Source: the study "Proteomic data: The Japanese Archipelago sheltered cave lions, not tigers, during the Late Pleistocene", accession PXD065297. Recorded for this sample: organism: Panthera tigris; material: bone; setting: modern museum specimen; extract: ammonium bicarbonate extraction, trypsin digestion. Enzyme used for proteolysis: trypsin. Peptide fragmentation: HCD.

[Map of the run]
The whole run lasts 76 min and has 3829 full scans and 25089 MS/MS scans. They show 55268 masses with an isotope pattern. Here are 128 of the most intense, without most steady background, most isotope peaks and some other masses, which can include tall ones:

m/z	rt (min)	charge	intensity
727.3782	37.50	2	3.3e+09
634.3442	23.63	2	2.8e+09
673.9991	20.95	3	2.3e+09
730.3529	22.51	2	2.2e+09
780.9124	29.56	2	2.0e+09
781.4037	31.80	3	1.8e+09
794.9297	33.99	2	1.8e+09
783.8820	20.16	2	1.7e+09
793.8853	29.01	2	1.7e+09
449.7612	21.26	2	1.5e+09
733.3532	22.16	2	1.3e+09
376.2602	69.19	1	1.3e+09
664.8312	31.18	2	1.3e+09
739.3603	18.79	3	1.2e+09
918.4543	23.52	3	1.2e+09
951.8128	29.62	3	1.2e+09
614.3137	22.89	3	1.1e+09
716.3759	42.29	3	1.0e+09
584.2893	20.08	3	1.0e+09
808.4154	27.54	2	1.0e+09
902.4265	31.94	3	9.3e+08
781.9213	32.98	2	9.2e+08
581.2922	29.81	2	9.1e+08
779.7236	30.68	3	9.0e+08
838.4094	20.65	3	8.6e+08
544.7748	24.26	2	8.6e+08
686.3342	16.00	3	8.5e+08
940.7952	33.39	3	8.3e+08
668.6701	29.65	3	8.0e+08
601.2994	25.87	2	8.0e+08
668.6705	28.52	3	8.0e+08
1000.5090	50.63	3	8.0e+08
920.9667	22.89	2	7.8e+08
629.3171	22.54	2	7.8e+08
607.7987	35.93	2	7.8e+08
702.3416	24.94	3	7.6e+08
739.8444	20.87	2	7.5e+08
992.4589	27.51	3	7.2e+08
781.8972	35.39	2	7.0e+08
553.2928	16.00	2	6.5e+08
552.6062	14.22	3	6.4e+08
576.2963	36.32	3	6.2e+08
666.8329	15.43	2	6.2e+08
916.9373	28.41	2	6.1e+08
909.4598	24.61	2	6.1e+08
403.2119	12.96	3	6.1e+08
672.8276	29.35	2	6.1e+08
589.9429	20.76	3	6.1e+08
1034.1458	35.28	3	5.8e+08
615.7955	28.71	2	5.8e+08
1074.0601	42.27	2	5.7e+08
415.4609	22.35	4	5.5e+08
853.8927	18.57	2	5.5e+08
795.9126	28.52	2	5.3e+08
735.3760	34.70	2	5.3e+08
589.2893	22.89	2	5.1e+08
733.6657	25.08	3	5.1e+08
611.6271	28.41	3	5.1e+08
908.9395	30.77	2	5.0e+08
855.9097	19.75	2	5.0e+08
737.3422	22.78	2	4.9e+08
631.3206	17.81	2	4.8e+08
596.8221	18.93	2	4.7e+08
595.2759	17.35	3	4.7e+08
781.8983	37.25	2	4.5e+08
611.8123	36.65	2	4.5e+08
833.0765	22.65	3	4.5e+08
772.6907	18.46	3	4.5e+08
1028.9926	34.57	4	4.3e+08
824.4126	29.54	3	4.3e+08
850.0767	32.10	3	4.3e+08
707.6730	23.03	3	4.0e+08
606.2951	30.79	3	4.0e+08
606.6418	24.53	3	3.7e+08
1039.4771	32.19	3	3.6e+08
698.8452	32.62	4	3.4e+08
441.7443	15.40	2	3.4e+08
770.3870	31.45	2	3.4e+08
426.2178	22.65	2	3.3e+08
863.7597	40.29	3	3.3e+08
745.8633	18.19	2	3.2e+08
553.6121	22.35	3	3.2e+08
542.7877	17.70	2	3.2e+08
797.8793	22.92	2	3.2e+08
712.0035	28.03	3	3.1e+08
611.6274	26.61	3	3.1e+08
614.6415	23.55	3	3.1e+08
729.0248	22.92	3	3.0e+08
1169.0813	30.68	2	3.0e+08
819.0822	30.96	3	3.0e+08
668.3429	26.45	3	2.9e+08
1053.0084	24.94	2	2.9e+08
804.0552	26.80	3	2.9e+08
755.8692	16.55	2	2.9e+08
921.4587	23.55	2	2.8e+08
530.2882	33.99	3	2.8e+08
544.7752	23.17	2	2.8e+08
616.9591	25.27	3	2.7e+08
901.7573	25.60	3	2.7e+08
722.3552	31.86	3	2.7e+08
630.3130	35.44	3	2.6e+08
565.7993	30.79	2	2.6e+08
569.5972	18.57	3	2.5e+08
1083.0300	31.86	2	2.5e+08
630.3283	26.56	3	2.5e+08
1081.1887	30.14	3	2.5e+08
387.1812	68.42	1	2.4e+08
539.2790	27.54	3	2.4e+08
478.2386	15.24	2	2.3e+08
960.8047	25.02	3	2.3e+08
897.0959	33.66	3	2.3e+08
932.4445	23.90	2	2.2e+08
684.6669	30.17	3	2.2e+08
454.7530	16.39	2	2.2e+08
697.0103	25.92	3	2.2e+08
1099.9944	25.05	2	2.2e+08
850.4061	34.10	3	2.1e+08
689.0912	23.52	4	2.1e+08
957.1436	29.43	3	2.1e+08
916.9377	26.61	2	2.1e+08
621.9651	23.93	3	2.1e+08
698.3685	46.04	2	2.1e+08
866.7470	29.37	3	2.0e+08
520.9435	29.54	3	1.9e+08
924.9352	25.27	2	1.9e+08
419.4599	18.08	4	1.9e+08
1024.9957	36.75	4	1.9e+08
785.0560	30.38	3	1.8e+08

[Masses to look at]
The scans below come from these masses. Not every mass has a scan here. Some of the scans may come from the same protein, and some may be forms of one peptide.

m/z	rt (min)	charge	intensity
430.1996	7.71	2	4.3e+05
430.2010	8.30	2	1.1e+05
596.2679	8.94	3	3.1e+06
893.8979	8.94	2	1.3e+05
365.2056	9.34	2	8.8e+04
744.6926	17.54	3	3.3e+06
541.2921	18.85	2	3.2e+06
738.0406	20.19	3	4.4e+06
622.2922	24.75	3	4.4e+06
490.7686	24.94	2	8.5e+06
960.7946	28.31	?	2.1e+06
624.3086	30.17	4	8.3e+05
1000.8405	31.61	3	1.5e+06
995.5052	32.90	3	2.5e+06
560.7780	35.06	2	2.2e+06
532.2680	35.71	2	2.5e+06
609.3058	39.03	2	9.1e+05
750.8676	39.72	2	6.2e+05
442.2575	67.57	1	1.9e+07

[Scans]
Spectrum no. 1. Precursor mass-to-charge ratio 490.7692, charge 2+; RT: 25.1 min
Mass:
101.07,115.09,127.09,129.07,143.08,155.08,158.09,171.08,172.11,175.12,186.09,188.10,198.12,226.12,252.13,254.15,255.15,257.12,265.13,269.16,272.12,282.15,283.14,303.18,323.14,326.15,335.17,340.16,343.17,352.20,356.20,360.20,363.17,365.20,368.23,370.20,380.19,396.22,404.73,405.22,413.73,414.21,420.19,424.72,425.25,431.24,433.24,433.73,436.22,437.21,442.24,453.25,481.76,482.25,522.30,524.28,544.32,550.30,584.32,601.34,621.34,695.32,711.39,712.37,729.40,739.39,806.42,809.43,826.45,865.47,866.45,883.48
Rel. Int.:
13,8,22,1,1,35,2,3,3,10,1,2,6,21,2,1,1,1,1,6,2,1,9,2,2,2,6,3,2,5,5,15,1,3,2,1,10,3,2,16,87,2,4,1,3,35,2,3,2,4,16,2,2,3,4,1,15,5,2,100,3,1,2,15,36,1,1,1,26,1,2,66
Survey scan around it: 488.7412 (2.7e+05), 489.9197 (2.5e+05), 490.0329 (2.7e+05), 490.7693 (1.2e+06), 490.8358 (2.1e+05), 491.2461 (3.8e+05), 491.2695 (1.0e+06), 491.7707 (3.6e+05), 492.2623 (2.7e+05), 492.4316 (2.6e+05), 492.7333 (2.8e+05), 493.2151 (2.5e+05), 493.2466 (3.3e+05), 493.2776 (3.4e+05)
Explained peaks: y1 +R at 175.12, y2 +Q at 303.18, y3 +G at 360.20, y4 +A at 431.24, y5 +I at 544.32, y6 +G at 601.34, y7 +Q at 729.40, y7++ at 365.20, y8 +P at 826.45, y8++ at 413.73, y9 +G at 883.48, y9++ at 442.24, b2 +PG at 155.08, b3 +P at 252.13, b4 +Q at 380.19, b5 +G at 437.21, b6 +I at 550.30, b7 +A at 621.34, b9 +GQ at 806.42, y1-NH3 at 158.09, y3-NH3 at 343.17, y4-NH3 at 414.21, y6-NH3 at 584.32, y7-NH3 at 712.37, y8-NH3 at 809.43, y8-NH3++ at 405.22, y9-NH3 at 866.45, y9-NH3++ at 433.73, b4-NH3 at 363.17, b5-NH3 at 420.19, a2 at 127.09, a4 at 352.20, a6 at 522.30, prec-H2O++ at 481.76, prec-NH3++ at 482.25, int. AG at 129.07, int. QG at 186.09, int. PQ-CO at 198.12, int. PQ at 226.12, int. AGQ at 257.12, int. GPQ at 283.14, int. GPQG at 340.16, int. PQGI at 396.22, int. PQGIAG at 524.28, immonium Q at 101.07
ID: PGPQGIAGQR
P(correct): 50%
Alternative assignments: PGPQGLAGQR 50%
I/L variants: identical fragment masses.
Source protein: Collagen type I alpha 1 chain (COL1A1, A0A8C8Y4U8, Panthera leo)

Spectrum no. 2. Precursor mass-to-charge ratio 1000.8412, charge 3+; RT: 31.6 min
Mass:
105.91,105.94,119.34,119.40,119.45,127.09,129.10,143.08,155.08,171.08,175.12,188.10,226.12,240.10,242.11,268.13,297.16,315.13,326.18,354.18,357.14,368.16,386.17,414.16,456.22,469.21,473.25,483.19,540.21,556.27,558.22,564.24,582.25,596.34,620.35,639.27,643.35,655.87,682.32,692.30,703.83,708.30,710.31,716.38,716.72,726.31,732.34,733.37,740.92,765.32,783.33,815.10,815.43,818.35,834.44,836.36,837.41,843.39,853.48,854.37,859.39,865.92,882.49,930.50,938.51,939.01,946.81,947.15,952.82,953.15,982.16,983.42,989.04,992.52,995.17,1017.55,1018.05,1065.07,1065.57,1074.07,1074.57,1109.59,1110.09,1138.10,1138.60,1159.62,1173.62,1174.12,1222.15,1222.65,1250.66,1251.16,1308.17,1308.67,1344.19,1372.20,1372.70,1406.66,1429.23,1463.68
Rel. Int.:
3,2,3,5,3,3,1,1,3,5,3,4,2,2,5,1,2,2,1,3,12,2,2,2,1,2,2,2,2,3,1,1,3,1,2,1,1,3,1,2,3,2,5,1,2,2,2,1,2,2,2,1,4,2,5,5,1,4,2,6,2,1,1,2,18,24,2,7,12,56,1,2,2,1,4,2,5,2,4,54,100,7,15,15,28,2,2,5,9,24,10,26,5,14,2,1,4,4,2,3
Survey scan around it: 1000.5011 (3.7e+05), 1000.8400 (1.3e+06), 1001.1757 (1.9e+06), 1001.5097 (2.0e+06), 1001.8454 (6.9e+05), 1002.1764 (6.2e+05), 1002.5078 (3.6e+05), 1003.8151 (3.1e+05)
Explained peaks: y1 +R at 175.12, y4 +P(ox)GQ at 473.25, y6 +GL at 643.35, y12++ at 620.35, y13++ +A at 655.87, y15++ +GI at 740.92, y17++ +PQ at 853.48, y19++ +P(ox)G at 938.51, y20++ +T at 989.04, y21++ +G at 1017.55, y22++ +P(ox) at 1074.07, y23++ +A at 1109.59, y24++ +G at 1138.10, y25++ +A at 1173.62, y26++ +P at 1222.15, y27++ +G at 1250.66, y28++ +D at 1308.17, y30++ +GA at 1372.20, y31+++ +P(ox) at 952.82, b4 at 315.13, b5 +A at 386.17, b7 +DG at 558.22, b9 +PA at 726.31, b10 +G at 783.33, b11 +A at 854.37, y4-NH3 at 456.22, y22-H2O++ at 1065.07, y22-NH3++ at 1065.57, b3-H2O at 240.10, b5-H2O at 368.16, b6-H2O at 483.19, b7-H2O at 540.21, b9-H2O at 708.30, b10-H2O at 765.32, b11-H2O at 836.36, prec-NH3+++ at 995.17, int. GPA at 226.12, int. P(ox)GA at 242.11, int. P(ox)GP at 268.13, int. PAGA at 297.16, int. P(ox)GAD at 357.14, int. P(ox)GADG at 414.16, y19++ isotope at 939.01, y21++ isotope at 1018.05, y22++ isotope at 1074.57, y23++ isotope at 1110.09, y24++ isotope at 1138.60, y25++ isotope at 1174.12, y26++ isotope at 1222.65, y27++ isotope at 1251.16, y28++ isotope at 1308.67, y30++ isotope at 1372.70
ID: GSP(ox)GADGPAGAP(ox)GTP(ox)GPQGIAGQRGVVGLP(ox)GQR
P(correct): 70%
Source protein: Collagen type I alpha 1 chain (COL1A1, A0A8C8Y4U8, Panthera leo), if the peptide is right

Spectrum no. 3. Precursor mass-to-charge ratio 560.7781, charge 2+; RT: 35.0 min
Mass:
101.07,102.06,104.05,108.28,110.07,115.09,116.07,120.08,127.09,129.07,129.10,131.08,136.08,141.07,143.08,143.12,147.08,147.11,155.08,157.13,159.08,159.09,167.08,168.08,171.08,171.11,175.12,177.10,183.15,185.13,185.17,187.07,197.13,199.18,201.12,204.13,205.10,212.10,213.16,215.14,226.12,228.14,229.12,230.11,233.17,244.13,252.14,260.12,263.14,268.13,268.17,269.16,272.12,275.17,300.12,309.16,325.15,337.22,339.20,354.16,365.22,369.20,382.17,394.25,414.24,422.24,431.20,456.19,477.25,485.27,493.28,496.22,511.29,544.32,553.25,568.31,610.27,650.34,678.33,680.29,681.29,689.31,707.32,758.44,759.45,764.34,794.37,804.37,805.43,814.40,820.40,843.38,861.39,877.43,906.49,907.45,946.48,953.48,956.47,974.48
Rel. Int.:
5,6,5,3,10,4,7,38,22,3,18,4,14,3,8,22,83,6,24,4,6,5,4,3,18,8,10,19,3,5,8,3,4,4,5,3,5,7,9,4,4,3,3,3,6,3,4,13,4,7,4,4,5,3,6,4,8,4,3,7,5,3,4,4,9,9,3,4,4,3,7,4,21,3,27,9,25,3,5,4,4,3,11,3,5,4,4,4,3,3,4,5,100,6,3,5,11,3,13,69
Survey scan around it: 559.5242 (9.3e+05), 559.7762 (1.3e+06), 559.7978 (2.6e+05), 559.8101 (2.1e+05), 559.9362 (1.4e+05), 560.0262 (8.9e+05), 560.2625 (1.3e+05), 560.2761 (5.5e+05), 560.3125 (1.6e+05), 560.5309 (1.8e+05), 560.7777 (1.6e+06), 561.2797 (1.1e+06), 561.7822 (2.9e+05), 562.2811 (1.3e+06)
Explained peaks: y2 +AG at 147.08, y5 +PGL at 414.24, y6 +P at 511.29, y7 +G at 568.31, b2 +GP at 155.08, b3 +P(ox) at 268.13, b4 +G at 325.15, b6 +PM at 553.25, b7 +G at 610.27, b8 +P at 707.32, b9 +P at 804.37, b10 +G at 861.39, b11 +L at 974.48, y2-H2O at 129.07, b8-H2O at 689.31, b10-H2O at 843.38, b11-H2O at 956.47, a2 at 127.09, a11 at 946.48, int. P(ox)G-CO at 143.08, int. GL-CO at 143.12, int. LA-CO at 157.13, int. P(ox)G at 171.08, int. GL at 171.11, int. LA at 185.13, int. GPP at 252.14, int. PGL at 268.17, int. GPPG at 309.16, int. PGLA at 339.20, int. PPGL at 365.22, int. P(ox)GPMG at 456.19, int. PP(ox)GPM at 496.22, immonium M at 104.05
ID: GPP(ox)GPMGPPGLAG
P(correct): 80%
Alternative assignments: GPPGPM(ox)GPPGLAG 10%; GP(ox)PGPMGPPGLAG 5%
The doubt is over which residue is modified.
Source protein: Collagen type I alpha 1 chain (COL1A1, A0A8C8Y4U8, Panthera leo)

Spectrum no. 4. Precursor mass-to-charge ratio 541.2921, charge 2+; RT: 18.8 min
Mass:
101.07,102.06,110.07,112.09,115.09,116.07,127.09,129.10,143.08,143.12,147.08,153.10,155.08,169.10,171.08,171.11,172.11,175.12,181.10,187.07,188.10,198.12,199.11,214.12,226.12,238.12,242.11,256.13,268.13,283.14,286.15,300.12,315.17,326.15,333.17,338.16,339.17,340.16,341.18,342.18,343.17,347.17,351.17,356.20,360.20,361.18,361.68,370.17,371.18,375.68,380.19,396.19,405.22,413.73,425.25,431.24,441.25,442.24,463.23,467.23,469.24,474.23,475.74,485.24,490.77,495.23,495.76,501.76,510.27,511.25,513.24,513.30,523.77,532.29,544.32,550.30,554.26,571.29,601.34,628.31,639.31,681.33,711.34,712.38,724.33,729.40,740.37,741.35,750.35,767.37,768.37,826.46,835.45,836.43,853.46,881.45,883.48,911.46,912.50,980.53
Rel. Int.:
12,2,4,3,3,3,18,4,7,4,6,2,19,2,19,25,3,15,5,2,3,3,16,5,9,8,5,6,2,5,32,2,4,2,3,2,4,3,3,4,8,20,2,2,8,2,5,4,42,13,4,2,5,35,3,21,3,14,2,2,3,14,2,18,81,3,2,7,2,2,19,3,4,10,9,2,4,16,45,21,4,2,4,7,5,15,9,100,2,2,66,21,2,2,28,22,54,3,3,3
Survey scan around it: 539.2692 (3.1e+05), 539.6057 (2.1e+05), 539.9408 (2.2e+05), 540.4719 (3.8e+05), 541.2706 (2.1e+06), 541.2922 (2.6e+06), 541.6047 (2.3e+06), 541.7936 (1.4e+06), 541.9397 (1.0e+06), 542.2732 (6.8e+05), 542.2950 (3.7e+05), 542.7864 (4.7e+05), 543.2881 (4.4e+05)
Explained peaks: y1 +R at 175.12, y3 +GQ at 360.20, y4 +A at 431.24, y5 +I at 544.32, y6 +G at 601.34, y7 +Q at 729.40, y8 +P at 826.46, y8++ at 413.73, y9 +G at 883.48, y9++ at 442.24, y10 +P at 980.53, y10++ at 490.77, b2 +TP at 199.11, b3 +G at 256.13, y3-NH3 at 343.17, y7-NH3 at 712.38, y8-NH3++ at 405.22, b2-H2O at 181.10, b3-H2O at 238.12, b5-H2O at 463.23, a2 at 171.11, prec-H2O++ at 532.29, int. PG-CO at 127.09, int. PG at 155.08, int. PQ-CO at 198.12, int. PQ at 226.12, int. GPQ at 283.14, int. GPQG at 340.16, int. PGPQ at 380.19, int. PGPQGI at 550.30, immonium Q at 101.07, immonium R-NH3 at 112.09
ID: TPGPQGIAGQR
P(correct): 99%
Source protein: Collagen type I alpha 1 chain (COL1A1, A0A8C8Y4U8, Panthera leo)

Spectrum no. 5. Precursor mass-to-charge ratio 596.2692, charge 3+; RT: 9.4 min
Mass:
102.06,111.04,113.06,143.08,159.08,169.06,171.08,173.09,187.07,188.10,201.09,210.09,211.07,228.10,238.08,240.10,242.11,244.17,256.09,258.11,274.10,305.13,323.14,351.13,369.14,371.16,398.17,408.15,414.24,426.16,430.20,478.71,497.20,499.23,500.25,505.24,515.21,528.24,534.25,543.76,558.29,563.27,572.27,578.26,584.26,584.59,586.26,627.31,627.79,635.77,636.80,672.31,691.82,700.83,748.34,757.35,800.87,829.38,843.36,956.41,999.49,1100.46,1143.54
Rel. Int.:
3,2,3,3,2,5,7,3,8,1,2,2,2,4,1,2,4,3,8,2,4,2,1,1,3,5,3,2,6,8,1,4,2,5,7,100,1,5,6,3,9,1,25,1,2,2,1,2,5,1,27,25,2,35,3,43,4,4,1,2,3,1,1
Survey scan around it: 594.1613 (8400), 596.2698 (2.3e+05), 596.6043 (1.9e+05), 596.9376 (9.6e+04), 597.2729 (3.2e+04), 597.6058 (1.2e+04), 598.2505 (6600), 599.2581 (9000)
Explained peaks: y2 +PK at 244.17, y4 +P(ox)G at 414.24, y6 +GS at 558.29, y10 at 999.49, y10++ at 500.25, y11++ +S at 543.76, y12 +G at 1143.54, y12++ at 572.27, y13++ +E at 636.80, y14++ +A at 672.31, y15++ +G at 700.83, y16++ +P(ox) at 757.35, y16+++ at 505.24, y17++ +S at 800.87, y17+++ at 534.25, y18++ +G at 829.38, b2 +EG at 187.07, b3 +S at 274.10, b6 +P(ox)GA at 515.21, y12-H2O++ at 563.27, y13-H2O++ at 627.79, y15-H2O++ at 691.82, y16-H2O++ at 748.34, b2-H2O at 169.06, b3-H2O at 256.09, b4-H2O at 369.14, b5-H2O at 426.16, b6-H2O at 497.20, a1 at 102.06, a2 at 159.08, int. P(ox)G-CO at 143.08, int. P(ox)G at 171.08, int. SP(ox)-CO at 173.09, int. SP(ox) at 201.09, int. GSP(ox)-H2O at 240.10, int. P(ox)GA at 242.11, int. GSP(ox) at 258.11, int. P(ox)GAE at 371.16, int. P(ox)GRDGS at 586.26
ID: EGSP(ox)GAEGSP(ox)GRDGSP(ox)GPK
P(correct): 75%
Source protein: Collagen type I alpha 1 chain (COL1A1, A0A8C8Y4U8, Panthera leo), if the peptide is right

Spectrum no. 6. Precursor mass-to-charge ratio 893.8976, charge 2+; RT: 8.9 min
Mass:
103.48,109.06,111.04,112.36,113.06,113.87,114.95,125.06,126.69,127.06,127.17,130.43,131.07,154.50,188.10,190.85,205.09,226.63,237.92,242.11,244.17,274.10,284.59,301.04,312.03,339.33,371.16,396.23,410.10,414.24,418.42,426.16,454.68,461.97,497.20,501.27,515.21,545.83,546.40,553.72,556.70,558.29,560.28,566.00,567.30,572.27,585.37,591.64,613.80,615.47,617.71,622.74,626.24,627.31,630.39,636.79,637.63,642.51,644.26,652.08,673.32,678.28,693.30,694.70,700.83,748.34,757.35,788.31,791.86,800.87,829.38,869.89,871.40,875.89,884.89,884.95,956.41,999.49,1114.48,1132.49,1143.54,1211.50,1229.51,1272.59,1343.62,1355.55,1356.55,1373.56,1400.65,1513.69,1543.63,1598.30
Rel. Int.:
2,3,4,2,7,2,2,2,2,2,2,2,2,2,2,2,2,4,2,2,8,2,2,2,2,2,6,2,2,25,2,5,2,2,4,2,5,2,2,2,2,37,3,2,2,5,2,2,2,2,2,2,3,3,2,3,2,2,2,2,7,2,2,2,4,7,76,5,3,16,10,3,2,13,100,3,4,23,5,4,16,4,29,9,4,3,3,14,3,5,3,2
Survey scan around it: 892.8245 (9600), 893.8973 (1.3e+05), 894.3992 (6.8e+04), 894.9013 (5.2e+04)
Explained peaks: y2 +PK at 244.17, y4 +P(ox)G at 414.24, y5 +S at 501.27, y6 +G at 558.29, y7 +D at 673.32, y10 +P(ox)GR at 999.49, y12 +GS at 1143.54, y12++ at 572.27, y13 +E at 1272.59, y13++ at 636.79, y14 +A at 1343.62, y15 +G at 1400.65, y15++ at 700.83, y16 +P(ox) at 1513.69, y16++ at 757.35, y17++ +S at 800.87, y18++ +G at 829.38, b3 +EGS at 274.10, b6 +P(ox)GA at 515.21, b7 +E at 644.26, b9 +GS at 788.31, b12 +P(ox)GR at 1114.48, b13 +D at 1229.51, b15 +GS at 1373.56, b17 +P(ox)G at 1543.63, y4-H2O at 396.23, y16-H2O++ at 748.34, y17-H2O++ at 791.86, b5-H2O at 426.16, b6-H2O at 497.20, b7-H2O at 626.24, b13-H2O at 1211.50, b15-H2O at 1355.55, b15-H2O++ at 678.28, prec-H2O++ at 884.89, int. P(ox)GA at 242.11, int. P(ox)GAE at 371.16, b15-H2O isotope at 1356.55
ID: EGSP(ox)GAEGSP(ox)GRDGSP(ox)GPK
P(correct): 75%
Source protein: Collagen type I alpha 1 chain (COL1A1, A0A8C8Y4U8, Panthera leo), if the peptide is right

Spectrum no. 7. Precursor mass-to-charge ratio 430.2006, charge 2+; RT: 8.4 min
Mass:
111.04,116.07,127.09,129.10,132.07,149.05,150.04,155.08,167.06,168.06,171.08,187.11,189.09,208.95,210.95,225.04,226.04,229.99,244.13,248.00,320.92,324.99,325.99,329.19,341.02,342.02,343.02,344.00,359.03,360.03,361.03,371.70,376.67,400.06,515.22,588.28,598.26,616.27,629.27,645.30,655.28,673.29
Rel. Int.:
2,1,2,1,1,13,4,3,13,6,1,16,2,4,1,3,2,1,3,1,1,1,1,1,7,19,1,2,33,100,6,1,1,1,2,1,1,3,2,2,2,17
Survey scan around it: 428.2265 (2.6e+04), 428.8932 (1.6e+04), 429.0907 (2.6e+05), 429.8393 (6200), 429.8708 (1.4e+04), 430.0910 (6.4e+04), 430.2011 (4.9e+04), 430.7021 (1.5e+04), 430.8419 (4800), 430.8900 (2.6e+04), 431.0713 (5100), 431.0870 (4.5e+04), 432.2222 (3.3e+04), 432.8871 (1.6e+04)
Explained peaks: y2 +PA at 187.11, y3 +G at 244.13, b5 at 515.22, b6 +T at 616.27, b7 +G at 673.29, b6-H2O at 598.26, b7-H2O at 655.28, b8-H2O++ at 376.67, a6 at 588.28, a7 at 645.30
ID: GDRGETGPA
P(correct): 60%
Source protein: Collagen type I alpha 1 chain (COL1A1, A0A8C8Y4U8, Panthera leo), if the peptide is right

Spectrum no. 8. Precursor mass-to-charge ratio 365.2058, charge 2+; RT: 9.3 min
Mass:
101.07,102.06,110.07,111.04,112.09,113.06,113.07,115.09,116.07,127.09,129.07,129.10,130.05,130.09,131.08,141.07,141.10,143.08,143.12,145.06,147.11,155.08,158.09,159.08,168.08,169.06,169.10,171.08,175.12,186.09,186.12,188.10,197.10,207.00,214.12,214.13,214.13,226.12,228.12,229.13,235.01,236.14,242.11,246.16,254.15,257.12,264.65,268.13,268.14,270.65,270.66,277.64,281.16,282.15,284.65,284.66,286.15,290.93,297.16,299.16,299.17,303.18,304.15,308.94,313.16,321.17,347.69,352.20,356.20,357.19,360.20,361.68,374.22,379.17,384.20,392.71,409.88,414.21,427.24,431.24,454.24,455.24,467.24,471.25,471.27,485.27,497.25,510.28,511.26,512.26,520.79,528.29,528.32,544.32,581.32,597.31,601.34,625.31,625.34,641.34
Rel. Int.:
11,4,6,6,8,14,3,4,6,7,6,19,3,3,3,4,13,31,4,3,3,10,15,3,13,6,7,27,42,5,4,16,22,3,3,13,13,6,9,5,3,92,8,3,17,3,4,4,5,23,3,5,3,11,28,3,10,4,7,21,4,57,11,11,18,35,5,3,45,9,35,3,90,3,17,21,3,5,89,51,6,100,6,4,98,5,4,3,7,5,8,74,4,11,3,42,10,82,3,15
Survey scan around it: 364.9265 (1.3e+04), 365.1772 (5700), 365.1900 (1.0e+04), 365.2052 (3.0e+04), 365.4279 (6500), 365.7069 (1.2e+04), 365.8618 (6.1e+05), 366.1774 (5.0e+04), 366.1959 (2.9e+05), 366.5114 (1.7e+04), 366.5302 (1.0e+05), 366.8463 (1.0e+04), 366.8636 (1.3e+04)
Explained peaks: y1 +R at 175.12, y2 +Q at 303.18, y3 +G at 360.20, y4 +A at 431.24, y5 +I at 544.32, y6 +G at 601.34, b2 +QG at 186.09, b3 +I at 299.17, y2-NH3 at 286.15, y4-NH3 at 414.21, b2-H2O at 168.08, b2-NH3 at 169.06, b3-H2O at 281.16, b3-NH3 at 282.15, b4-H2O at 352.20, a1 at 101.07, a2 at 158.09, prec-H2O++ at 356.20, int. AGQ at 257.12, immonium R-NH3 at 112.09
ID: QGIAGQR
P(correct): 50%
Alternative assignments: QGLAGQR 50%
I/L variants: identical fragment masses.
Source protein: Collagen type I alpha 1 chain (COL1A1, A0A8C8Y4U8, Panthera leo)

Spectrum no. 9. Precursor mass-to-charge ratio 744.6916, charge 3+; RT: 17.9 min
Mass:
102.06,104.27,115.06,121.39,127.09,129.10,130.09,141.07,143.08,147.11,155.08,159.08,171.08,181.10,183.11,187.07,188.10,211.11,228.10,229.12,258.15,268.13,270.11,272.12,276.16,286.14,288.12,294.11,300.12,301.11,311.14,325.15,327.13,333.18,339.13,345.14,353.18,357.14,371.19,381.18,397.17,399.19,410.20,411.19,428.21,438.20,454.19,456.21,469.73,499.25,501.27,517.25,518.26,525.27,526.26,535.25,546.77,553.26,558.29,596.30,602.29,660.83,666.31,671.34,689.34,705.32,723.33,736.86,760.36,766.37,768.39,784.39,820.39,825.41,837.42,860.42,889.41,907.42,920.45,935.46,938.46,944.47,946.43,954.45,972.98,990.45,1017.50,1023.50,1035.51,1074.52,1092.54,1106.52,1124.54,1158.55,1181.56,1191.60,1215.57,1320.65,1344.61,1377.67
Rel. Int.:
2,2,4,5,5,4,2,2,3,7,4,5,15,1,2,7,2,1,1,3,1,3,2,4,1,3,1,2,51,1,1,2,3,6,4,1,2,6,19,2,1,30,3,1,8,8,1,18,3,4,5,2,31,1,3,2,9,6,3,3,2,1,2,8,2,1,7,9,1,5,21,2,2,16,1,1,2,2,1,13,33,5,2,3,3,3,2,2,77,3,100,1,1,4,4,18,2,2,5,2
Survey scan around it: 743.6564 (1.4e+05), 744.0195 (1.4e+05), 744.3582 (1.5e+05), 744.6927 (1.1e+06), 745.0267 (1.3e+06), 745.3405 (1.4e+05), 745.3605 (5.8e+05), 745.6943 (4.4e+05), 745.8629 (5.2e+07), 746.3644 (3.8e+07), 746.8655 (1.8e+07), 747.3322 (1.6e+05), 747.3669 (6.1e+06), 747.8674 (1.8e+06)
Explained peaks: y1 +K at 147.11, y2 +E at 276.16, y3 +G at 333.18, y5 +PA at 501.27, y6 +G at 558.29, y7 +P(ox) at 671.34, y8 +P at 768.39, y9 +G at 825.41, y10 +P(ox) at 938.46, y10++ at 469.73, y11 +P at 1035.51, y11++ at 518.26, y12 +G at 1092.54, y12++ at 546.77, y13 +V at 1191.60, y13++ at 596.30, y14 +E at 1320.65, y14++ at 660.83, y15 +G at 1377.67, y15++ at 689.34, y20++ at 944.47, y21++ +G at 972.98, y22++ +T at 1023.50, b2 +GE at 187.07, b3 +T at 288.12, b4 +G at 345.14, y1-H2O at 129.10, y1-NH3 at 130.09, y2-H2O at 258.15, y10-H2O at 920.45, y11-H2O at 1017.50, y12-H2O at 1074.52, y16-H2O++ at 736.86, y20-H2O++ at 935.46, b3-H2O at 270.11, b4-H2O at 327.13, a2 at 159.08, int. GP-CO at 127.09, int. GP(ox)-CO at 143.08, int. GP at 155.08, int. GP(ox) at 171.08, int. PP(ox)-CO at 183.11, int. PP(ox) at 211.11, int. EV at 229.12, int. GPP(ox) at 268.13, int. TGP(ox) at 272.12, int. GEV at 286.14, int. P(ox)GE at 300.12, int. GPP(ox)G at 325.15, int. P(ox)GPP(ox) at 381.18, int. P(ox)GEV at 399.19, int. P(ox)GPP(ox)G at 438.20, int. P(ox)GEVG at 456.21, int. PP(ox)GPP(ox)G at 535.25, int. P(ox)GEVGP at 553.26, immonium E at 102.06
ID: GETGP(ox)AGRP(ox)GEVGPP(ox)GPP(ox)GPAGEK
P(correct): 75%
Source protein: Collagen type I alpha 1 chain (COL1A1, A0A8C8Y4U8, Panthera leo), if the peptide is right

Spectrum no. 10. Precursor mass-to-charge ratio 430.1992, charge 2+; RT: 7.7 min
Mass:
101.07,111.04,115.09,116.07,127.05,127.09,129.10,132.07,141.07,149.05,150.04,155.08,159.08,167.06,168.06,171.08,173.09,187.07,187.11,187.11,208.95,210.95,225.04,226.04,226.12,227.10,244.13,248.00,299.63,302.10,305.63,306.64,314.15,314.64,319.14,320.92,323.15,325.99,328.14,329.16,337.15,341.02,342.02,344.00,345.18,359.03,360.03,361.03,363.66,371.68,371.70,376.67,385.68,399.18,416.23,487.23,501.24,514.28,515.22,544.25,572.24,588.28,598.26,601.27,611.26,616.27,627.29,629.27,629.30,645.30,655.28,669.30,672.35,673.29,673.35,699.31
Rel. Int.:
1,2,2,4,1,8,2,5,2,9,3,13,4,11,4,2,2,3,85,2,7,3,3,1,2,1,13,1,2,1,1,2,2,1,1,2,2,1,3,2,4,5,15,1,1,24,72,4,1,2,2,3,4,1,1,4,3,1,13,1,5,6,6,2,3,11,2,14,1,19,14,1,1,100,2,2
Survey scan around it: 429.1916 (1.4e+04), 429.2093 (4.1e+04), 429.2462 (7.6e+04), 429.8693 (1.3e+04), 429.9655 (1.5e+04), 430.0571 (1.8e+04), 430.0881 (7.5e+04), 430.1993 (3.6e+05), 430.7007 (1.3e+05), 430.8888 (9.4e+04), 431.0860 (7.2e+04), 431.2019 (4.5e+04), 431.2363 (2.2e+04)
Explained peaks: y2 +PA at 187.11, y3 +G at 244.13, y4 +T at 345.18, b3 +GDR at 329.16, b5 +GE at 515.22, b6 +T at 616.27, b7 +G at 673.29, b7++ at 337.15, b8++ +P at 385.68, y3-H2O at 226.12, b6-H2O at 598.26, b6-H2O++ at 299.63, b7-H2O at 655.28, b7-H2O++ at 328.14, b8-H2O++ at 376.67, a5 at 487.23, a6 at 588.28, a7 at 645.30, int. GP-CO at 127.09, int. TG-H2O at 141.07, int. GP at 155.08, int. TG at 159.08, int. GE at 187.07
ID: GDRGETGPA
P(correct): 98%
Source protein: Collagen type I alpha 1 chain (COL1A1, A0A8C8Y4U8, Panthera leo)

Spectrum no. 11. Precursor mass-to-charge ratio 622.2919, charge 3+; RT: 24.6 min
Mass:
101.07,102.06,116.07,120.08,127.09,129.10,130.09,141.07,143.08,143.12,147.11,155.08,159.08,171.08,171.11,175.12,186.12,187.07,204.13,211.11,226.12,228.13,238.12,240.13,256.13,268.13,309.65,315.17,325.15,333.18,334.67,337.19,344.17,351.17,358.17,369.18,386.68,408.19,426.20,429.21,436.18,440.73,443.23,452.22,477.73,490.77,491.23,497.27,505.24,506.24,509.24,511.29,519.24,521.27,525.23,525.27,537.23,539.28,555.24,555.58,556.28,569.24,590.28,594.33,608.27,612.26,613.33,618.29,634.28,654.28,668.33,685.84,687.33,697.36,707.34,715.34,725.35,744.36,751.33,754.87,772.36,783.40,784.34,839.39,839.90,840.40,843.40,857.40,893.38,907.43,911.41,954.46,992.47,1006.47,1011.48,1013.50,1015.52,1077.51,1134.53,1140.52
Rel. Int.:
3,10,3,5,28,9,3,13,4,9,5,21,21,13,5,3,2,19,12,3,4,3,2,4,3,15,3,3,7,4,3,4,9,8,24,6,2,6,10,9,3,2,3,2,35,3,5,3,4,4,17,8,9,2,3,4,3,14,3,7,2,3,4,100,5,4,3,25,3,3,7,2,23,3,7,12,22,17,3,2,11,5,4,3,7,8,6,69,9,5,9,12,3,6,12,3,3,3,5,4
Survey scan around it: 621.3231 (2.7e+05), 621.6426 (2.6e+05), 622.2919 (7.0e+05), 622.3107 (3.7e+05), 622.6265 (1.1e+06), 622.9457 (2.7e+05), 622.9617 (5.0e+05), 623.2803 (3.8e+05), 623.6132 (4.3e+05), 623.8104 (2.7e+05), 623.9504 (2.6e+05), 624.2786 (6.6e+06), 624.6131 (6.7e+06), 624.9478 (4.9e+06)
Explained peaks: y1 +R at 175.12, y5 at 505.24, y6 +P(ox) at 618.29, y6++ at 309.65, y7 +P at 715.34, y7++ at 358.17, y8 +G at 772.36, y8++ at 386.68, y9 +A at 843.40, y11 +GL at 1013.50, b2 +GP at 155.08, b3 +P(ox) at 268.13, b4 +G at 325.15, b6 +PM(ox) at 569.24, a2 at 127.09, a3 at 240.13, immonium E at 102.06
ID: GPP(ox)GPM(ox)GP(ox)P(ox)GLAGPP(ox)GESGR
P(correct): 20%
Alternative assignments: GPP(ox)GP(ox)MGP(ox)P(ox)GLAGPP(ox)GESGR 10%
The doubt is over which residue is modified.
Source protein: Collagen type I alpha 1 chain (COL1A1, A0A8C8Y4U8, Panthera leo), if the peptide is right

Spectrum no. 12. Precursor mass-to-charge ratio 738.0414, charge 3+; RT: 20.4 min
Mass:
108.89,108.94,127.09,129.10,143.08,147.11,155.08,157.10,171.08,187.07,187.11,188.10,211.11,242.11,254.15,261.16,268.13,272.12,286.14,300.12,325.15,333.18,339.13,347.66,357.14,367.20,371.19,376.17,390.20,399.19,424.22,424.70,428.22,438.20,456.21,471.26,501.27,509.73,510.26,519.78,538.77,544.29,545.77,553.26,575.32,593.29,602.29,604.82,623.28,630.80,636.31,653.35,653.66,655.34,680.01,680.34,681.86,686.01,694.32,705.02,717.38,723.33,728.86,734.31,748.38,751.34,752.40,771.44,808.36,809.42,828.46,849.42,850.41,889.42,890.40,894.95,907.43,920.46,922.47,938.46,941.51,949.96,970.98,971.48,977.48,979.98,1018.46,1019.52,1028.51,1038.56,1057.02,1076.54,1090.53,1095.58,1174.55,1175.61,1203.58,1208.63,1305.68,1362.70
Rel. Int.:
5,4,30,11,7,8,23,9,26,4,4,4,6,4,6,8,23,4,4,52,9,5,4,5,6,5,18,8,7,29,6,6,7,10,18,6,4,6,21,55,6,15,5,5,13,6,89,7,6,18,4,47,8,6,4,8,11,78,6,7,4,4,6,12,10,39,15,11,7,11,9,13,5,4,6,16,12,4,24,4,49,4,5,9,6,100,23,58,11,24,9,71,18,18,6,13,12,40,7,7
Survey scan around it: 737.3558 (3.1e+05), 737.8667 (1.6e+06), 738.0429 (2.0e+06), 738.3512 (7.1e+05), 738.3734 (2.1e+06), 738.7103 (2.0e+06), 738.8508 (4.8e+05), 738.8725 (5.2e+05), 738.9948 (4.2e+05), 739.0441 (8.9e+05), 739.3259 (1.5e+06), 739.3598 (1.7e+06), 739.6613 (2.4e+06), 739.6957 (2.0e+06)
Explained peaks: y1 +K at 147.11, y3 +GG at 261.16, y4 +E at 390.20, y6 +GK at 575.32, y8 +PV at 771.44, y9 +G at 828.46, y10 +P(ox) at 941.51, y10++ at 471.26, y11 +P at 1038.56, y11++ at 519.78, y12 +G at 1095.58, y13 +P(ox) at 1208.63, y13++ at 604.82, y14 +P at 1305.68, y14++ at 653.35, y15 +G at 1362.70, y15++ at 681.86, y16++ +A at 717.38, y20++ at 894.95, y22++ +P(ox)G at 979.98, y22+++ at 653.66, y23++ +P at 1028.51, y23+++ at 686.01, y24++ +G at 1057.02, y24+++ at 705.02, b2 +VG at 157.10, b3 +P at 254.15, b4 +P(ox) at 367.20, b5 +G at 424.22, b10 at 850.41, b11 +G at 907.43, b14 +PP(ox)G at 1174.55, y2-NH3 at 187.11, y5-NH3 at 501.27, y22-H2O++ at 970.98, y22-NH3++ at 971.48, b11-H2O at 889.42, b11-NH3 at 890.40, a2 at 129.10, int. GP-CO at 127.09, int. P(ox)G-CO at 143.08, int. GP at 155.08, int. P(ox)G at 171.08, int. EG at 187.07, int. PP(ox) at 211.11, int. GPS at 242.11, int. GPP(ox) at 268.13, int. GPP(ox)G at 325.15, int. P(ox)GPP(ox)G at 438.20
ID: VGPP(ox)GPSGNAGPP(ox)GPP(ox)GPVGKEGGK
P(correct): 90%
Source protein: Collagen type I alpha 1 chain (COL1A1, A0A8C8Y4U8, Panthera leo)

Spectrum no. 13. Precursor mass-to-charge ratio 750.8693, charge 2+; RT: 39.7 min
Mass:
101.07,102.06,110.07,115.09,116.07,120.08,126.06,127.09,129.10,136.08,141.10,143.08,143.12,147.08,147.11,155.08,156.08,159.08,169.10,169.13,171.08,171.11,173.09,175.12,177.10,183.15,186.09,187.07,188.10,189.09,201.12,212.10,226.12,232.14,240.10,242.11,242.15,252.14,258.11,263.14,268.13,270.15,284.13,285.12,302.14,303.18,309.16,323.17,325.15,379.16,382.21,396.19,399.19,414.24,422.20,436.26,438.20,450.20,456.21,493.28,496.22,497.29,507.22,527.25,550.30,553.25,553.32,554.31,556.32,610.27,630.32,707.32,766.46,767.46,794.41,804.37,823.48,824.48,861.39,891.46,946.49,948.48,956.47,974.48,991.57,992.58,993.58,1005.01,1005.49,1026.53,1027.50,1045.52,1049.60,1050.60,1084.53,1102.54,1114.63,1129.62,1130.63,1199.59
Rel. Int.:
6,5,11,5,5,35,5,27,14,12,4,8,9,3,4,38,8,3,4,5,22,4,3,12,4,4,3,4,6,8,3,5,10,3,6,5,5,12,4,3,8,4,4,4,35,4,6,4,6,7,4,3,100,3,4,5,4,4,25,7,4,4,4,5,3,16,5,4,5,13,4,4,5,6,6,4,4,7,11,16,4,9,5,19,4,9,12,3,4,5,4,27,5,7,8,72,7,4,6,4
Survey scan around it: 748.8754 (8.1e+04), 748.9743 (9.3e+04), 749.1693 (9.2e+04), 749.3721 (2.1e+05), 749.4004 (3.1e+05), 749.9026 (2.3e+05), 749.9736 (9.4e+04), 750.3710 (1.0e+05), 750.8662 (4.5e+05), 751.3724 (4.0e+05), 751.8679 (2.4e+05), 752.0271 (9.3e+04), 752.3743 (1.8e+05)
Explained peaks: y3 +PGE at 302.14, y4 +P at 399.19, y5 +G at 456.21, y6 +A at 527.25, y9 +PGL at 794.41, y10 +P at 891.46, y11 +G at 948.48, b2 +GP at 155.08, b3 +P(ox) at 268.13, b4 +G at 325.15, b5 +P at 422.20, b6 +M at 553.25, b7 +G at 610.27, b8 +P at 707.32, b9 +P at 804.37, b10 +G at 861.39, b11 +L at 974.48, b12 +A at 1045.52, b13 +G at 1102.54, b14 +P at 1199.59, y2-H2O at 187.07, y3-H2O at 284.13, y5-H2O at 438.20, b11-H2O at 956.47, b12-H2O at 1027.50, b13-H2O at 1084.53, a2 at 127.09, a11 at 946.49, int. P(ox)G-CO at 143.08, int. GL-CO at 143.12, int. P(ox)G at 171.08, int. GL at 171.11, int. AGP at 226.12, int. GLA at 242.15, int. GPP at 252.14, int. GPPG at 309.16, int. AGPP at 323.17, int. PPGLA at 436.26, int. PPGLAG at 493.28, int. PP(ox)GPM at 496.22, immonium E at 102.06
ID: GPP(ox)GPMGPPGLAGPPGE
P(correct): 80%
Alternative assignments: GP(ox)PGPMGPPGLAGPPGE 10%; GPPGP(ox)MGPPGLAGPPGE 5%
The doubt is over which residue is modified.
Source protein: Collagen type I alpha 1 chain (COL1A1, A0A8C8Y4U8, Panthera leo)

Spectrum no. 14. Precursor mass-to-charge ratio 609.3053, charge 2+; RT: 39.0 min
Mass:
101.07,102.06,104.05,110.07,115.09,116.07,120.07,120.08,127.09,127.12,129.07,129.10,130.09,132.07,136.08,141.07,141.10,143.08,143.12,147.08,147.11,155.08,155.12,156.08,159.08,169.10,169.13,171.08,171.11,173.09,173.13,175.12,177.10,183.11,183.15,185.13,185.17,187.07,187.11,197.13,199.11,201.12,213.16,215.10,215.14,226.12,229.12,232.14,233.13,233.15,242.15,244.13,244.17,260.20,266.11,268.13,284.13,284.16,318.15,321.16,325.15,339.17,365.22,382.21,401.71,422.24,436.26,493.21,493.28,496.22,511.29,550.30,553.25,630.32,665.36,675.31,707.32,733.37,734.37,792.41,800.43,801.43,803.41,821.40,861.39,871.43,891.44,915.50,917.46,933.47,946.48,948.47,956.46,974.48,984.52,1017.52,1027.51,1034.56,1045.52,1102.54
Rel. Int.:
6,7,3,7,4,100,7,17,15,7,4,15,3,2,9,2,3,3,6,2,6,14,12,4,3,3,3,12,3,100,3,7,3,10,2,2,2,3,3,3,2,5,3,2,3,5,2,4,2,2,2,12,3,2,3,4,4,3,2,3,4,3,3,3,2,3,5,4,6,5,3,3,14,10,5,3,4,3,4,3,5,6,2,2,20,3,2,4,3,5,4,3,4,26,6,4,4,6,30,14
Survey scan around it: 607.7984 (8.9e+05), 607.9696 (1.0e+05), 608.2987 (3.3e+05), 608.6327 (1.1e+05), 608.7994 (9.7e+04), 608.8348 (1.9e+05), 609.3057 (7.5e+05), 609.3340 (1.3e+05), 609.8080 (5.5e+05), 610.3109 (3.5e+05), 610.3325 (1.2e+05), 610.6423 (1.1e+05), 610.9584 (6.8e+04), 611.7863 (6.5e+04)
Explained peaks: y1 +P at 116.07, y2 +G at 173.09, y3 +A at 244.13, y6 +PGL at 511.29, y8 +GP at 665.36, b2 +GP(ox) at 171.08, b3 +P at 268.13, b4 +G at 325.15, b6 +PM at 553.25, b8 +GP at 707.32, b10 +PG at 861.39, b11 +L at 974.48, b12 +A at 1045.52, b13 +G at 1102.54, y2-H2O at 155.08, y3-H2O at 226.12, b11-H2O at 956.46, b12-H2O at 1027.51, a2 at 143.08, a11 at 946.48, a12 at 1017.52, int. AG-CO at 101.07, int. AG at 129.07, int. GL-CO at 143.12, int. GL at 171.11, int. LA at 185.13, int. GLA at 242.15, int. PPGL at 365.22, int. PPGLA at 436.26, int. PPGLAG at 493.28, int. P(ox)PGPM at 496.22, immonium M at 104.05
ID: GP(ox)PGPMGPPGLAGP
P(correct): 50%
Alternative assignments: GPP(ox)GPMGPPGLAGP 50%
The doubt is over which residue is modified.
Source protein: Collagen type I alpha 1 chain (COL1A1, A0A8C8Y4U8, Panthera leo)

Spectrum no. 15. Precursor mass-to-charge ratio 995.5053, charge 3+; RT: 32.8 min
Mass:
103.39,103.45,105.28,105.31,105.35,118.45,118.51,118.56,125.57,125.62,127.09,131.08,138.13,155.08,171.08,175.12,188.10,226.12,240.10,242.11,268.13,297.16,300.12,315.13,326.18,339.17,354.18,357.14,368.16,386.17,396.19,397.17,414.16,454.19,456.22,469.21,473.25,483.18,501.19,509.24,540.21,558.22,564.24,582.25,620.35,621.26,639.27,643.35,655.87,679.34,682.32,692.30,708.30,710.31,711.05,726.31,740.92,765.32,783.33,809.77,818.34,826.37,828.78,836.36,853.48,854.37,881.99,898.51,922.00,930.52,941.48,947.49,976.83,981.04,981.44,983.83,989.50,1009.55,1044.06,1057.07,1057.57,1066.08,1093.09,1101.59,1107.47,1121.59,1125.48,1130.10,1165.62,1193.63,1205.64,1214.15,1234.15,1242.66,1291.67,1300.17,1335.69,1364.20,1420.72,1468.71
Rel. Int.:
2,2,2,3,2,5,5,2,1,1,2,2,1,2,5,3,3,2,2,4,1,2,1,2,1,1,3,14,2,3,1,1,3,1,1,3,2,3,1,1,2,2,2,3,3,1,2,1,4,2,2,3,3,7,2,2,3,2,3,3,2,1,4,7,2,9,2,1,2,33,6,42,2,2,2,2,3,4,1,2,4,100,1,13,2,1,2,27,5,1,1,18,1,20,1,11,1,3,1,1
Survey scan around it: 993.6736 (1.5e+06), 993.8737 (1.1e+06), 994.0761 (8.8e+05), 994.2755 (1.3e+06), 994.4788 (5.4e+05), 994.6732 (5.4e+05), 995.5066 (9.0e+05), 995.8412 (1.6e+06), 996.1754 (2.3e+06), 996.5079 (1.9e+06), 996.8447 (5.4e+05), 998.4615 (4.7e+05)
Explained peaks: y1 +R at 175.12, y4 +P(ox)GQ at 473.25, y6 +GL at 643.35, y9 +GVV at 898.51, y12++ +GQR at 620.35, y13++ +A at 655.87, y15++ +GI at 740.92, y17++ +PQ at 853.48, y18++ +G at 881.99, y19++ +P at 930.52, y20++ +T at 981.04, y21++ +G at 1009.55, y22++ +P(ox) at 1066.08, y23++ +A at 1101.59, y24++ +G at 1130.10, y25++ +A at 1165.62, y26++ +P at 1214.15, y27++ +G at 1242.66, y28++ +D at 1300.17, y29++ +A at 1335.69, y30++ +G at 1364.20, y31++ +P(ox) at 1420.72, y31+++ at 947.49, b4 at 315.13, b5 +A at 386.17, b6 +D at 501.19, b7 +G at 558.22, b9 +PA at 726.31, b10 +G at 783.33, b11 +A at 854.37, b14 +P(ox)GT at 1125.48, y4-NH3 at 456.22, y19-NH3++ at 922.00, y22-H2O++ at 1057.07, y22-NH3++ at 1057.57, y23-NH3++ at 1093.09, y24-NH3++ at 1121.59, y26-NH3++ at 1205.64, y27-NH3++ at 1234.15, y28-NH3++ at 1291.67, b3-H2O at 240.10, b5-H2O at 368.16, b6-H2O at 483.18, b7-H2O at 540.21, b9-H2O at 708.30, b10-H2O at 765.32, b11-H2O at 836.36, b14-H2O at 1107.47, a11 at 826.37, prec-H2O+++ at 989.50, int. GP-CO at 127.09, int. GP at 155.08, int. P(ox)G at 171.08, int. PQ at 226.12, int. P(ox)GA at 242.11, int. PAGA at 297.16, int. P(ox)GAD at 357.14, int. P(ox)GADG at 414.16
ID: GSP(ox)GADGPAGAP(ox)GTPGPQGIAGQRGVVGLP(ox)GQR
P(correct): 75%
Source protein: Collagen type I alpha 1 chain (COL1A1, A0A8C8Y4U8, Panthera leo), if the peptide is right

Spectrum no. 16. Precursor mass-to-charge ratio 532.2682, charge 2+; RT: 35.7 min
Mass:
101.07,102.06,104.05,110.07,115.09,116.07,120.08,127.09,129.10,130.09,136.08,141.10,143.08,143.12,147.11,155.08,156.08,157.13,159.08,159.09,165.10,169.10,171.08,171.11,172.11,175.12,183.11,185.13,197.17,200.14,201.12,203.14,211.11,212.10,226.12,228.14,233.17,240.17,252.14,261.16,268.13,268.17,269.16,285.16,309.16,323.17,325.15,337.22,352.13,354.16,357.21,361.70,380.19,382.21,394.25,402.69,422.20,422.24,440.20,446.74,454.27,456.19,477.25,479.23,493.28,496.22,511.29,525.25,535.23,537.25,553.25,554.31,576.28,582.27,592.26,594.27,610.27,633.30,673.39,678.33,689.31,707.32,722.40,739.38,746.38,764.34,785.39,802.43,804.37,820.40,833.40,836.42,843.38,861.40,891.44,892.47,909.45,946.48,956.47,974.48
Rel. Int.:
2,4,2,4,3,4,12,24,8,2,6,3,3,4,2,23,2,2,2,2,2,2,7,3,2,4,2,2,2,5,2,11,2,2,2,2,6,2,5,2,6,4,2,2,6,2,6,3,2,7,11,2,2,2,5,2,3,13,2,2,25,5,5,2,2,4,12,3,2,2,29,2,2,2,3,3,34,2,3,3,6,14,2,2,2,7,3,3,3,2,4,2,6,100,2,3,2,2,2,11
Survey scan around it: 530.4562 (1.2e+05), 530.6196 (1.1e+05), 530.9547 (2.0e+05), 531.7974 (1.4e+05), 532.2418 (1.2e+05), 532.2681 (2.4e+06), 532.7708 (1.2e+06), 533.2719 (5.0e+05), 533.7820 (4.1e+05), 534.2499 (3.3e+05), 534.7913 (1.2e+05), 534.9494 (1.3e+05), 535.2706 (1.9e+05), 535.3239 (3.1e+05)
Explained peaks: y2 +LA at 203.14, y4 +PG at 357.21, y5 +P at 454.27, y6 +G at 511.29, y8 +PM at 739.38, y10 +P(ox)G at 909.45, b2 +GP at 155.08, b3 +P(ox) at 268.13, b4 +G at 325.15, b5 +P at 422.20, b6 +M at 553.25, b7 +G at 610.27, b8 +P at 707.32, b9 +P at 804.37, b10 +G at 861.40, b11 +L at 974.48, y2-H2O at 185.13, b6-H2O at 535.23, b7-H2O at 592.26, b8-H2O at 689.31, b10-H2O at 843.38, b11-H2O at 956.47, a2 at 127.09, a6 at 525.25, a7 at 582.27, a10 at 833.40, a11 at 946.48, int. P(ox)G-CO at 143.08, int. GL-CO at 143.12, int. P(ox)G at 171.08, int. GL at 171.11, int. PP(ox)-CO at 183.11, int. PP(ox) at 211.11, int. GPP at 252.14, int. PGL at 268.17, int. GPPG at 309.16, int. P(ox)GPMG at 456.19, int. PP(ox)GPM at 496.22, int. PMGPPG at 537.25, immonium M at 104.05
ID: GPP(ox)GPMGPPGLA
P(correct): 98%
Source protein: Collagen type I alpha 1 chain (COL1A1, A0A8C8Y4U8, Panthera leo)

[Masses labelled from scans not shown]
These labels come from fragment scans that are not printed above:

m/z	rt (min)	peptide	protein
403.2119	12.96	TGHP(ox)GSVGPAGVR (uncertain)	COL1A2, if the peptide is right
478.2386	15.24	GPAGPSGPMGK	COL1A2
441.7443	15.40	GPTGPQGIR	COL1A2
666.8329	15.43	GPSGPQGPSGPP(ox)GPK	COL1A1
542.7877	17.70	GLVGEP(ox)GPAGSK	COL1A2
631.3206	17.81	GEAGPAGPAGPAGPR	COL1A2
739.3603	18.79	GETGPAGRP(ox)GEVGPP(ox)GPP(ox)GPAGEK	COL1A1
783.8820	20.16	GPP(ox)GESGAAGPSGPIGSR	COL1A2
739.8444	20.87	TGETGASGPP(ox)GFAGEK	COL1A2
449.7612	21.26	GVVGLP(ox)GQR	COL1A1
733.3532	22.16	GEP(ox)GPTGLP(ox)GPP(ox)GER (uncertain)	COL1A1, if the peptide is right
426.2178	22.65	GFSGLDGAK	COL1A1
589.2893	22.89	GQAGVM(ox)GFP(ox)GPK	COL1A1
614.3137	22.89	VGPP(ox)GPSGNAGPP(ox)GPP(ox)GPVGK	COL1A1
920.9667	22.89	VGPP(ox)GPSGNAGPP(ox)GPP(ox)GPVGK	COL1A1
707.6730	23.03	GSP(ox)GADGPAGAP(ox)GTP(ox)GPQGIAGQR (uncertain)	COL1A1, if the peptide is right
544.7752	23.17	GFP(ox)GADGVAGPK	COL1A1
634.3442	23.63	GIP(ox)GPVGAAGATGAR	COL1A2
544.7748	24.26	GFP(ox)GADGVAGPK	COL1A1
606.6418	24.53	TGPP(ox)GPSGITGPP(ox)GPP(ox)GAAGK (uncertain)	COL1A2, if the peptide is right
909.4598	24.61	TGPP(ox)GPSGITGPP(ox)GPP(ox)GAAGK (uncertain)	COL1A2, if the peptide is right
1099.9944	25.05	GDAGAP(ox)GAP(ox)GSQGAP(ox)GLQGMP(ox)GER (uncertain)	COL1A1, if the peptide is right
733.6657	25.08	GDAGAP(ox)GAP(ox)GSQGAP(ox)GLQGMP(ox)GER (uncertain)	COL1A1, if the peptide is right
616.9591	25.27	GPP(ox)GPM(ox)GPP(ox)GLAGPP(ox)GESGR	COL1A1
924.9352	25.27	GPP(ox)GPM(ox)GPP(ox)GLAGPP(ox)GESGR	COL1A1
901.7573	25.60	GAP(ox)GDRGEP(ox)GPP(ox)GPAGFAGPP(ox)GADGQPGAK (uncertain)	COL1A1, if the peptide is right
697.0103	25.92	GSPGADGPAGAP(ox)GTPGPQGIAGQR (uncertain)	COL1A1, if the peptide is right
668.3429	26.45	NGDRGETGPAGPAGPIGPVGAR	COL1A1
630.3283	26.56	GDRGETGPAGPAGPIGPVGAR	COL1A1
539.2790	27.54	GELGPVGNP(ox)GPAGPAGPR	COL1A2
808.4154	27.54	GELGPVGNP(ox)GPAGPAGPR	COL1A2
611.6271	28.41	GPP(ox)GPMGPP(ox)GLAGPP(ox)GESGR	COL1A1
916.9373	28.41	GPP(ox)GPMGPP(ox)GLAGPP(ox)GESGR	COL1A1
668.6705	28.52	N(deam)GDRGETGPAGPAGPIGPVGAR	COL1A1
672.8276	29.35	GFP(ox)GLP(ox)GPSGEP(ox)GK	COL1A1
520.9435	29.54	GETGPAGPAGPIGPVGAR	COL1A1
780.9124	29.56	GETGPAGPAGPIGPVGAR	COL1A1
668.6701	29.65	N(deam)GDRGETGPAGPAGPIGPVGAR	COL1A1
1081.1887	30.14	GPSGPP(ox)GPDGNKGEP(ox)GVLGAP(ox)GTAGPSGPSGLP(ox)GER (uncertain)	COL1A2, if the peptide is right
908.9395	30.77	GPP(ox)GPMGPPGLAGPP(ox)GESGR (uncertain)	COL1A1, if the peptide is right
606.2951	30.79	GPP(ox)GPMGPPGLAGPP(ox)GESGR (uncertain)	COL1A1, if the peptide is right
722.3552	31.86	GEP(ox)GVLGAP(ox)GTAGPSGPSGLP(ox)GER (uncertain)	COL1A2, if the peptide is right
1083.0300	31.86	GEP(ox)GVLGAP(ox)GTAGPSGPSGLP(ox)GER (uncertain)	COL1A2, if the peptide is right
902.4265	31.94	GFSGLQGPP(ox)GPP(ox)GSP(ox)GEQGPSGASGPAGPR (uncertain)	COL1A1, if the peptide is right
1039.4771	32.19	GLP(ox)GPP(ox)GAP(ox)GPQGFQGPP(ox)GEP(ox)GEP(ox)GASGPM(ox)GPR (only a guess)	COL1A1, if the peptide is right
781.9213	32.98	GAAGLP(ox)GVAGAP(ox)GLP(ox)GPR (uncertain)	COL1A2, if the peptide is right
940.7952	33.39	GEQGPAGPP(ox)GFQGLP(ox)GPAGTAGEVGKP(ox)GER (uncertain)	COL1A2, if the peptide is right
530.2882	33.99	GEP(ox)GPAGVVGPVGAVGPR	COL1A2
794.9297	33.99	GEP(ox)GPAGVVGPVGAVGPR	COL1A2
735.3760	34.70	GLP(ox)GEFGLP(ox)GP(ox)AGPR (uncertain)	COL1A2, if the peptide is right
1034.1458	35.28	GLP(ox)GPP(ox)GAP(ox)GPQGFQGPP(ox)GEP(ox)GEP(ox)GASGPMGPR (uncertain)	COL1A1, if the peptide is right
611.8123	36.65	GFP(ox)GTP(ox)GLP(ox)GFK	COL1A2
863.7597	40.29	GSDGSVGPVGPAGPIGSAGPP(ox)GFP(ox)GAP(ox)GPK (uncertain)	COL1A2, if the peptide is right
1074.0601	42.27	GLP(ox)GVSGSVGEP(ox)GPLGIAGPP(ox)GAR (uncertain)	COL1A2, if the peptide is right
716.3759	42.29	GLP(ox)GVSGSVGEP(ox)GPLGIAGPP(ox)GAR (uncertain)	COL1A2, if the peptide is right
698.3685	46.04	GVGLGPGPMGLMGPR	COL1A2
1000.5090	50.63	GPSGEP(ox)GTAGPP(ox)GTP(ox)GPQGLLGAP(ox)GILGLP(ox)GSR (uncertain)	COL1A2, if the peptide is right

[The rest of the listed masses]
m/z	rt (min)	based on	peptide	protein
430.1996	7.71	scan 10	GDRGETGPA	COL1A1
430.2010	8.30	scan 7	GDRGETGPA (uncertain)	COL1A1, if the peptide is right
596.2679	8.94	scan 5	EGSP(ox)GAEGSP(ox)GRDGSP(ox)GPK (uncertain)	COL1A1, if the peptide is right
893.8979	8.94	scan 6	EGSP(ox)GAEGSP(ox)GRDGSP(ox)GPK (uncertain)	COL1A1, if the peptide is right
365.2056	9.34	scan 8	QGIAGQR (I or L uncertain)	COL1A1
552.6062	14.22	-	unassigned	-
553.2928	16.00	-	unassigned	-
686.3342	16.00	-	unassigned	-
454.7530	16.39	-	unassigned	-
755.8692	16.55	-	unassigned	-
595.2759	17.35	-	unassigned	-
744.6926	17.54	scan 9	GETGP(ox)AGRP(ox)GEVGPP(ox)GPP(ox)GPAGEK (uncertain)	COL1A1, if the peptide is right
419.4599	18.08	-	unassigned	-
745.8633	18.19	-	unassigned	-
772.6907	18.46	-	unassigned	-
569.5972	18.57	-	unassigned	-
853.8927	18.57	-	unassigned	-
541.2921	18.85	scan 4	TPGPQGIAGQR	COL1A1
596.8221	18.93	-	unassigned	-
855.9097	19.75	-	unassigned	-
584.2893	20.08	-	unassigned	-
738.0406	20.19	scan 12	VGPP(ox)GPSGNAGPP(ox)GPP(ox)GPVGKEGGK	COL1A1
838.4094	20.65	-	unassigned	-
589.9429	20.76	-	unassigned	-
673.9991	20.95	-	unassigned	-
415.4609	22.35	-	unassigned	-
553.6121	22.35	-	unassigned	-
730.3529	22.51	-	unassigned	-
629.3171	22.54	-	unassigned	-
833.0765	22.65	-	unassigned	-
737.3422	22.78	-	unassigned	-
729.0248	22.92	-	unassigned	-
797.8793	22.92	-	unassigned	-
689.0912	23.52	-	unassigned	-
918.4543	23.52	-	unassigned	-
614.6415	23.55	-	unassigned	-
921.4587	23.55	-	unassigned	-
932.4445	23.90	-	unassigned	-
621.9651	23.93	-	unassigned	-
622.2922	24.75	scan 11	GPP(ox)GPM(ox)GP(ox)P(ox)GLAGPP(ox)GESGR (only a guess)	COL1A1, if the peptide is right
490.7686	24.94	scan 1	PGPQGIAGQR (I or L uncertain)	COL1A1
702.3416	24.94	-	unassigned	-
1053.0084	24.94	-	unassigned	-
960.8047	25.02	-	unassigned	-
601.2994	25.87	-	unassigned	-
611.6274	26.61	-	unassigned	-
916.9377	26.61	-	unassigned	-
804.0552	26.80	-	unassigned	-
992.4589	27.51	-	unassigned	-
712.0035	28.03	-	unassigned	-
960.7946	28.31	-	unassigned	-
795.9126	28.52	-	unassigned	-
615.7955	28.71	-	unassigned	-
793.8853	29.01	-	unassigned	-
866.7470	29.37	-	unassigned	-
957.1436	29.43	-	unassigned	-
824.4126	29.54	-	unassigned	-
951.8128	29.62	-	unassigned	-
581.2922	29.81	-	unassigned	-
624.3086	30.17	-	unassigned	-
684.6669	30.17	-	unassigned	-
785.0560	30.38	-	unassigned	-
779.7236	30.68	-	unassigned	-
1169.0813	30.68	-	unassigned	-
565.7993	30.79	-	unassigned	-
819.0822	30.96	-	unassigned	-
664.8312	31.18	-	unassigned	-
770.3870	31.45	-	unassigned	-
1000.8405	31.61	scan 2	GSP(ox)GADGPAGAP(ox)GTP(ox)GPQGIAGQRGVVGLP(ox)GQR (uncertain)	COL1A1, if the peptide is right
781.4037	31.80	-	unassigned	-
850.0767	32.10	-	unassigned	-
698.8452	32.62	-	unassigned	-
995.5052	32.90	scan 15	GSP(ox)GADGPAGAP(ox)GTPGPQGIAGQRGVVGLP(ox)GQR (uncertain)	COL1A1, if the peptide is right
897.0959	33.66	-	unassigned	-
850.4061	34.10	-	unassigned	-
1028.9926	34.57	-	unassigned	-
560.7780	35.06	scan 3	GPP(ox)GPMGPPGLAG (site uncertain)	COL1A1
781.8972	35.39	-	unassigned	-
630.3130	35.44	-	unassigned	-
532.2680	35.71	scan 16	GPP(ox)GPMGPPGLA	COL1A1
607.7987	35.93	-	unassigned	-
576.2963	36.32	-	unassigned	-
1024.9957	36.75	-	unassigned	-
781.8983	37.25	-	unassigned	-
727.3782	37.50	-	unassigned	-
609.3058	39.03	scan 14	GP(ox)PGPMGPPGLAGP (site uncertain)	COL1A1
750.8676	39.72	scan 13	GPP(ox)GPMGPPGLAGPPGE (site uncertain)	COL1A1
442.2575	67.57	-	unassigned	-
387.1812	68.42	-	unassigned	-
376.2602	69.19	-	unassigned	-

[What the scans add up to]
- Scans 1, 3, 4, 8, 10, 12, 13, 14 and 16: 9 peptides of Collagen type I alpha 1 chain (COL1A1, A0A8C8Y4U8, Panthera leo). These scans cover residues 880-904, 945-955, 992-1008 and 1031-1039 of its 1461 residues. Scans 2, 5, 6, 7, 9, 11 and 15 may belong here too.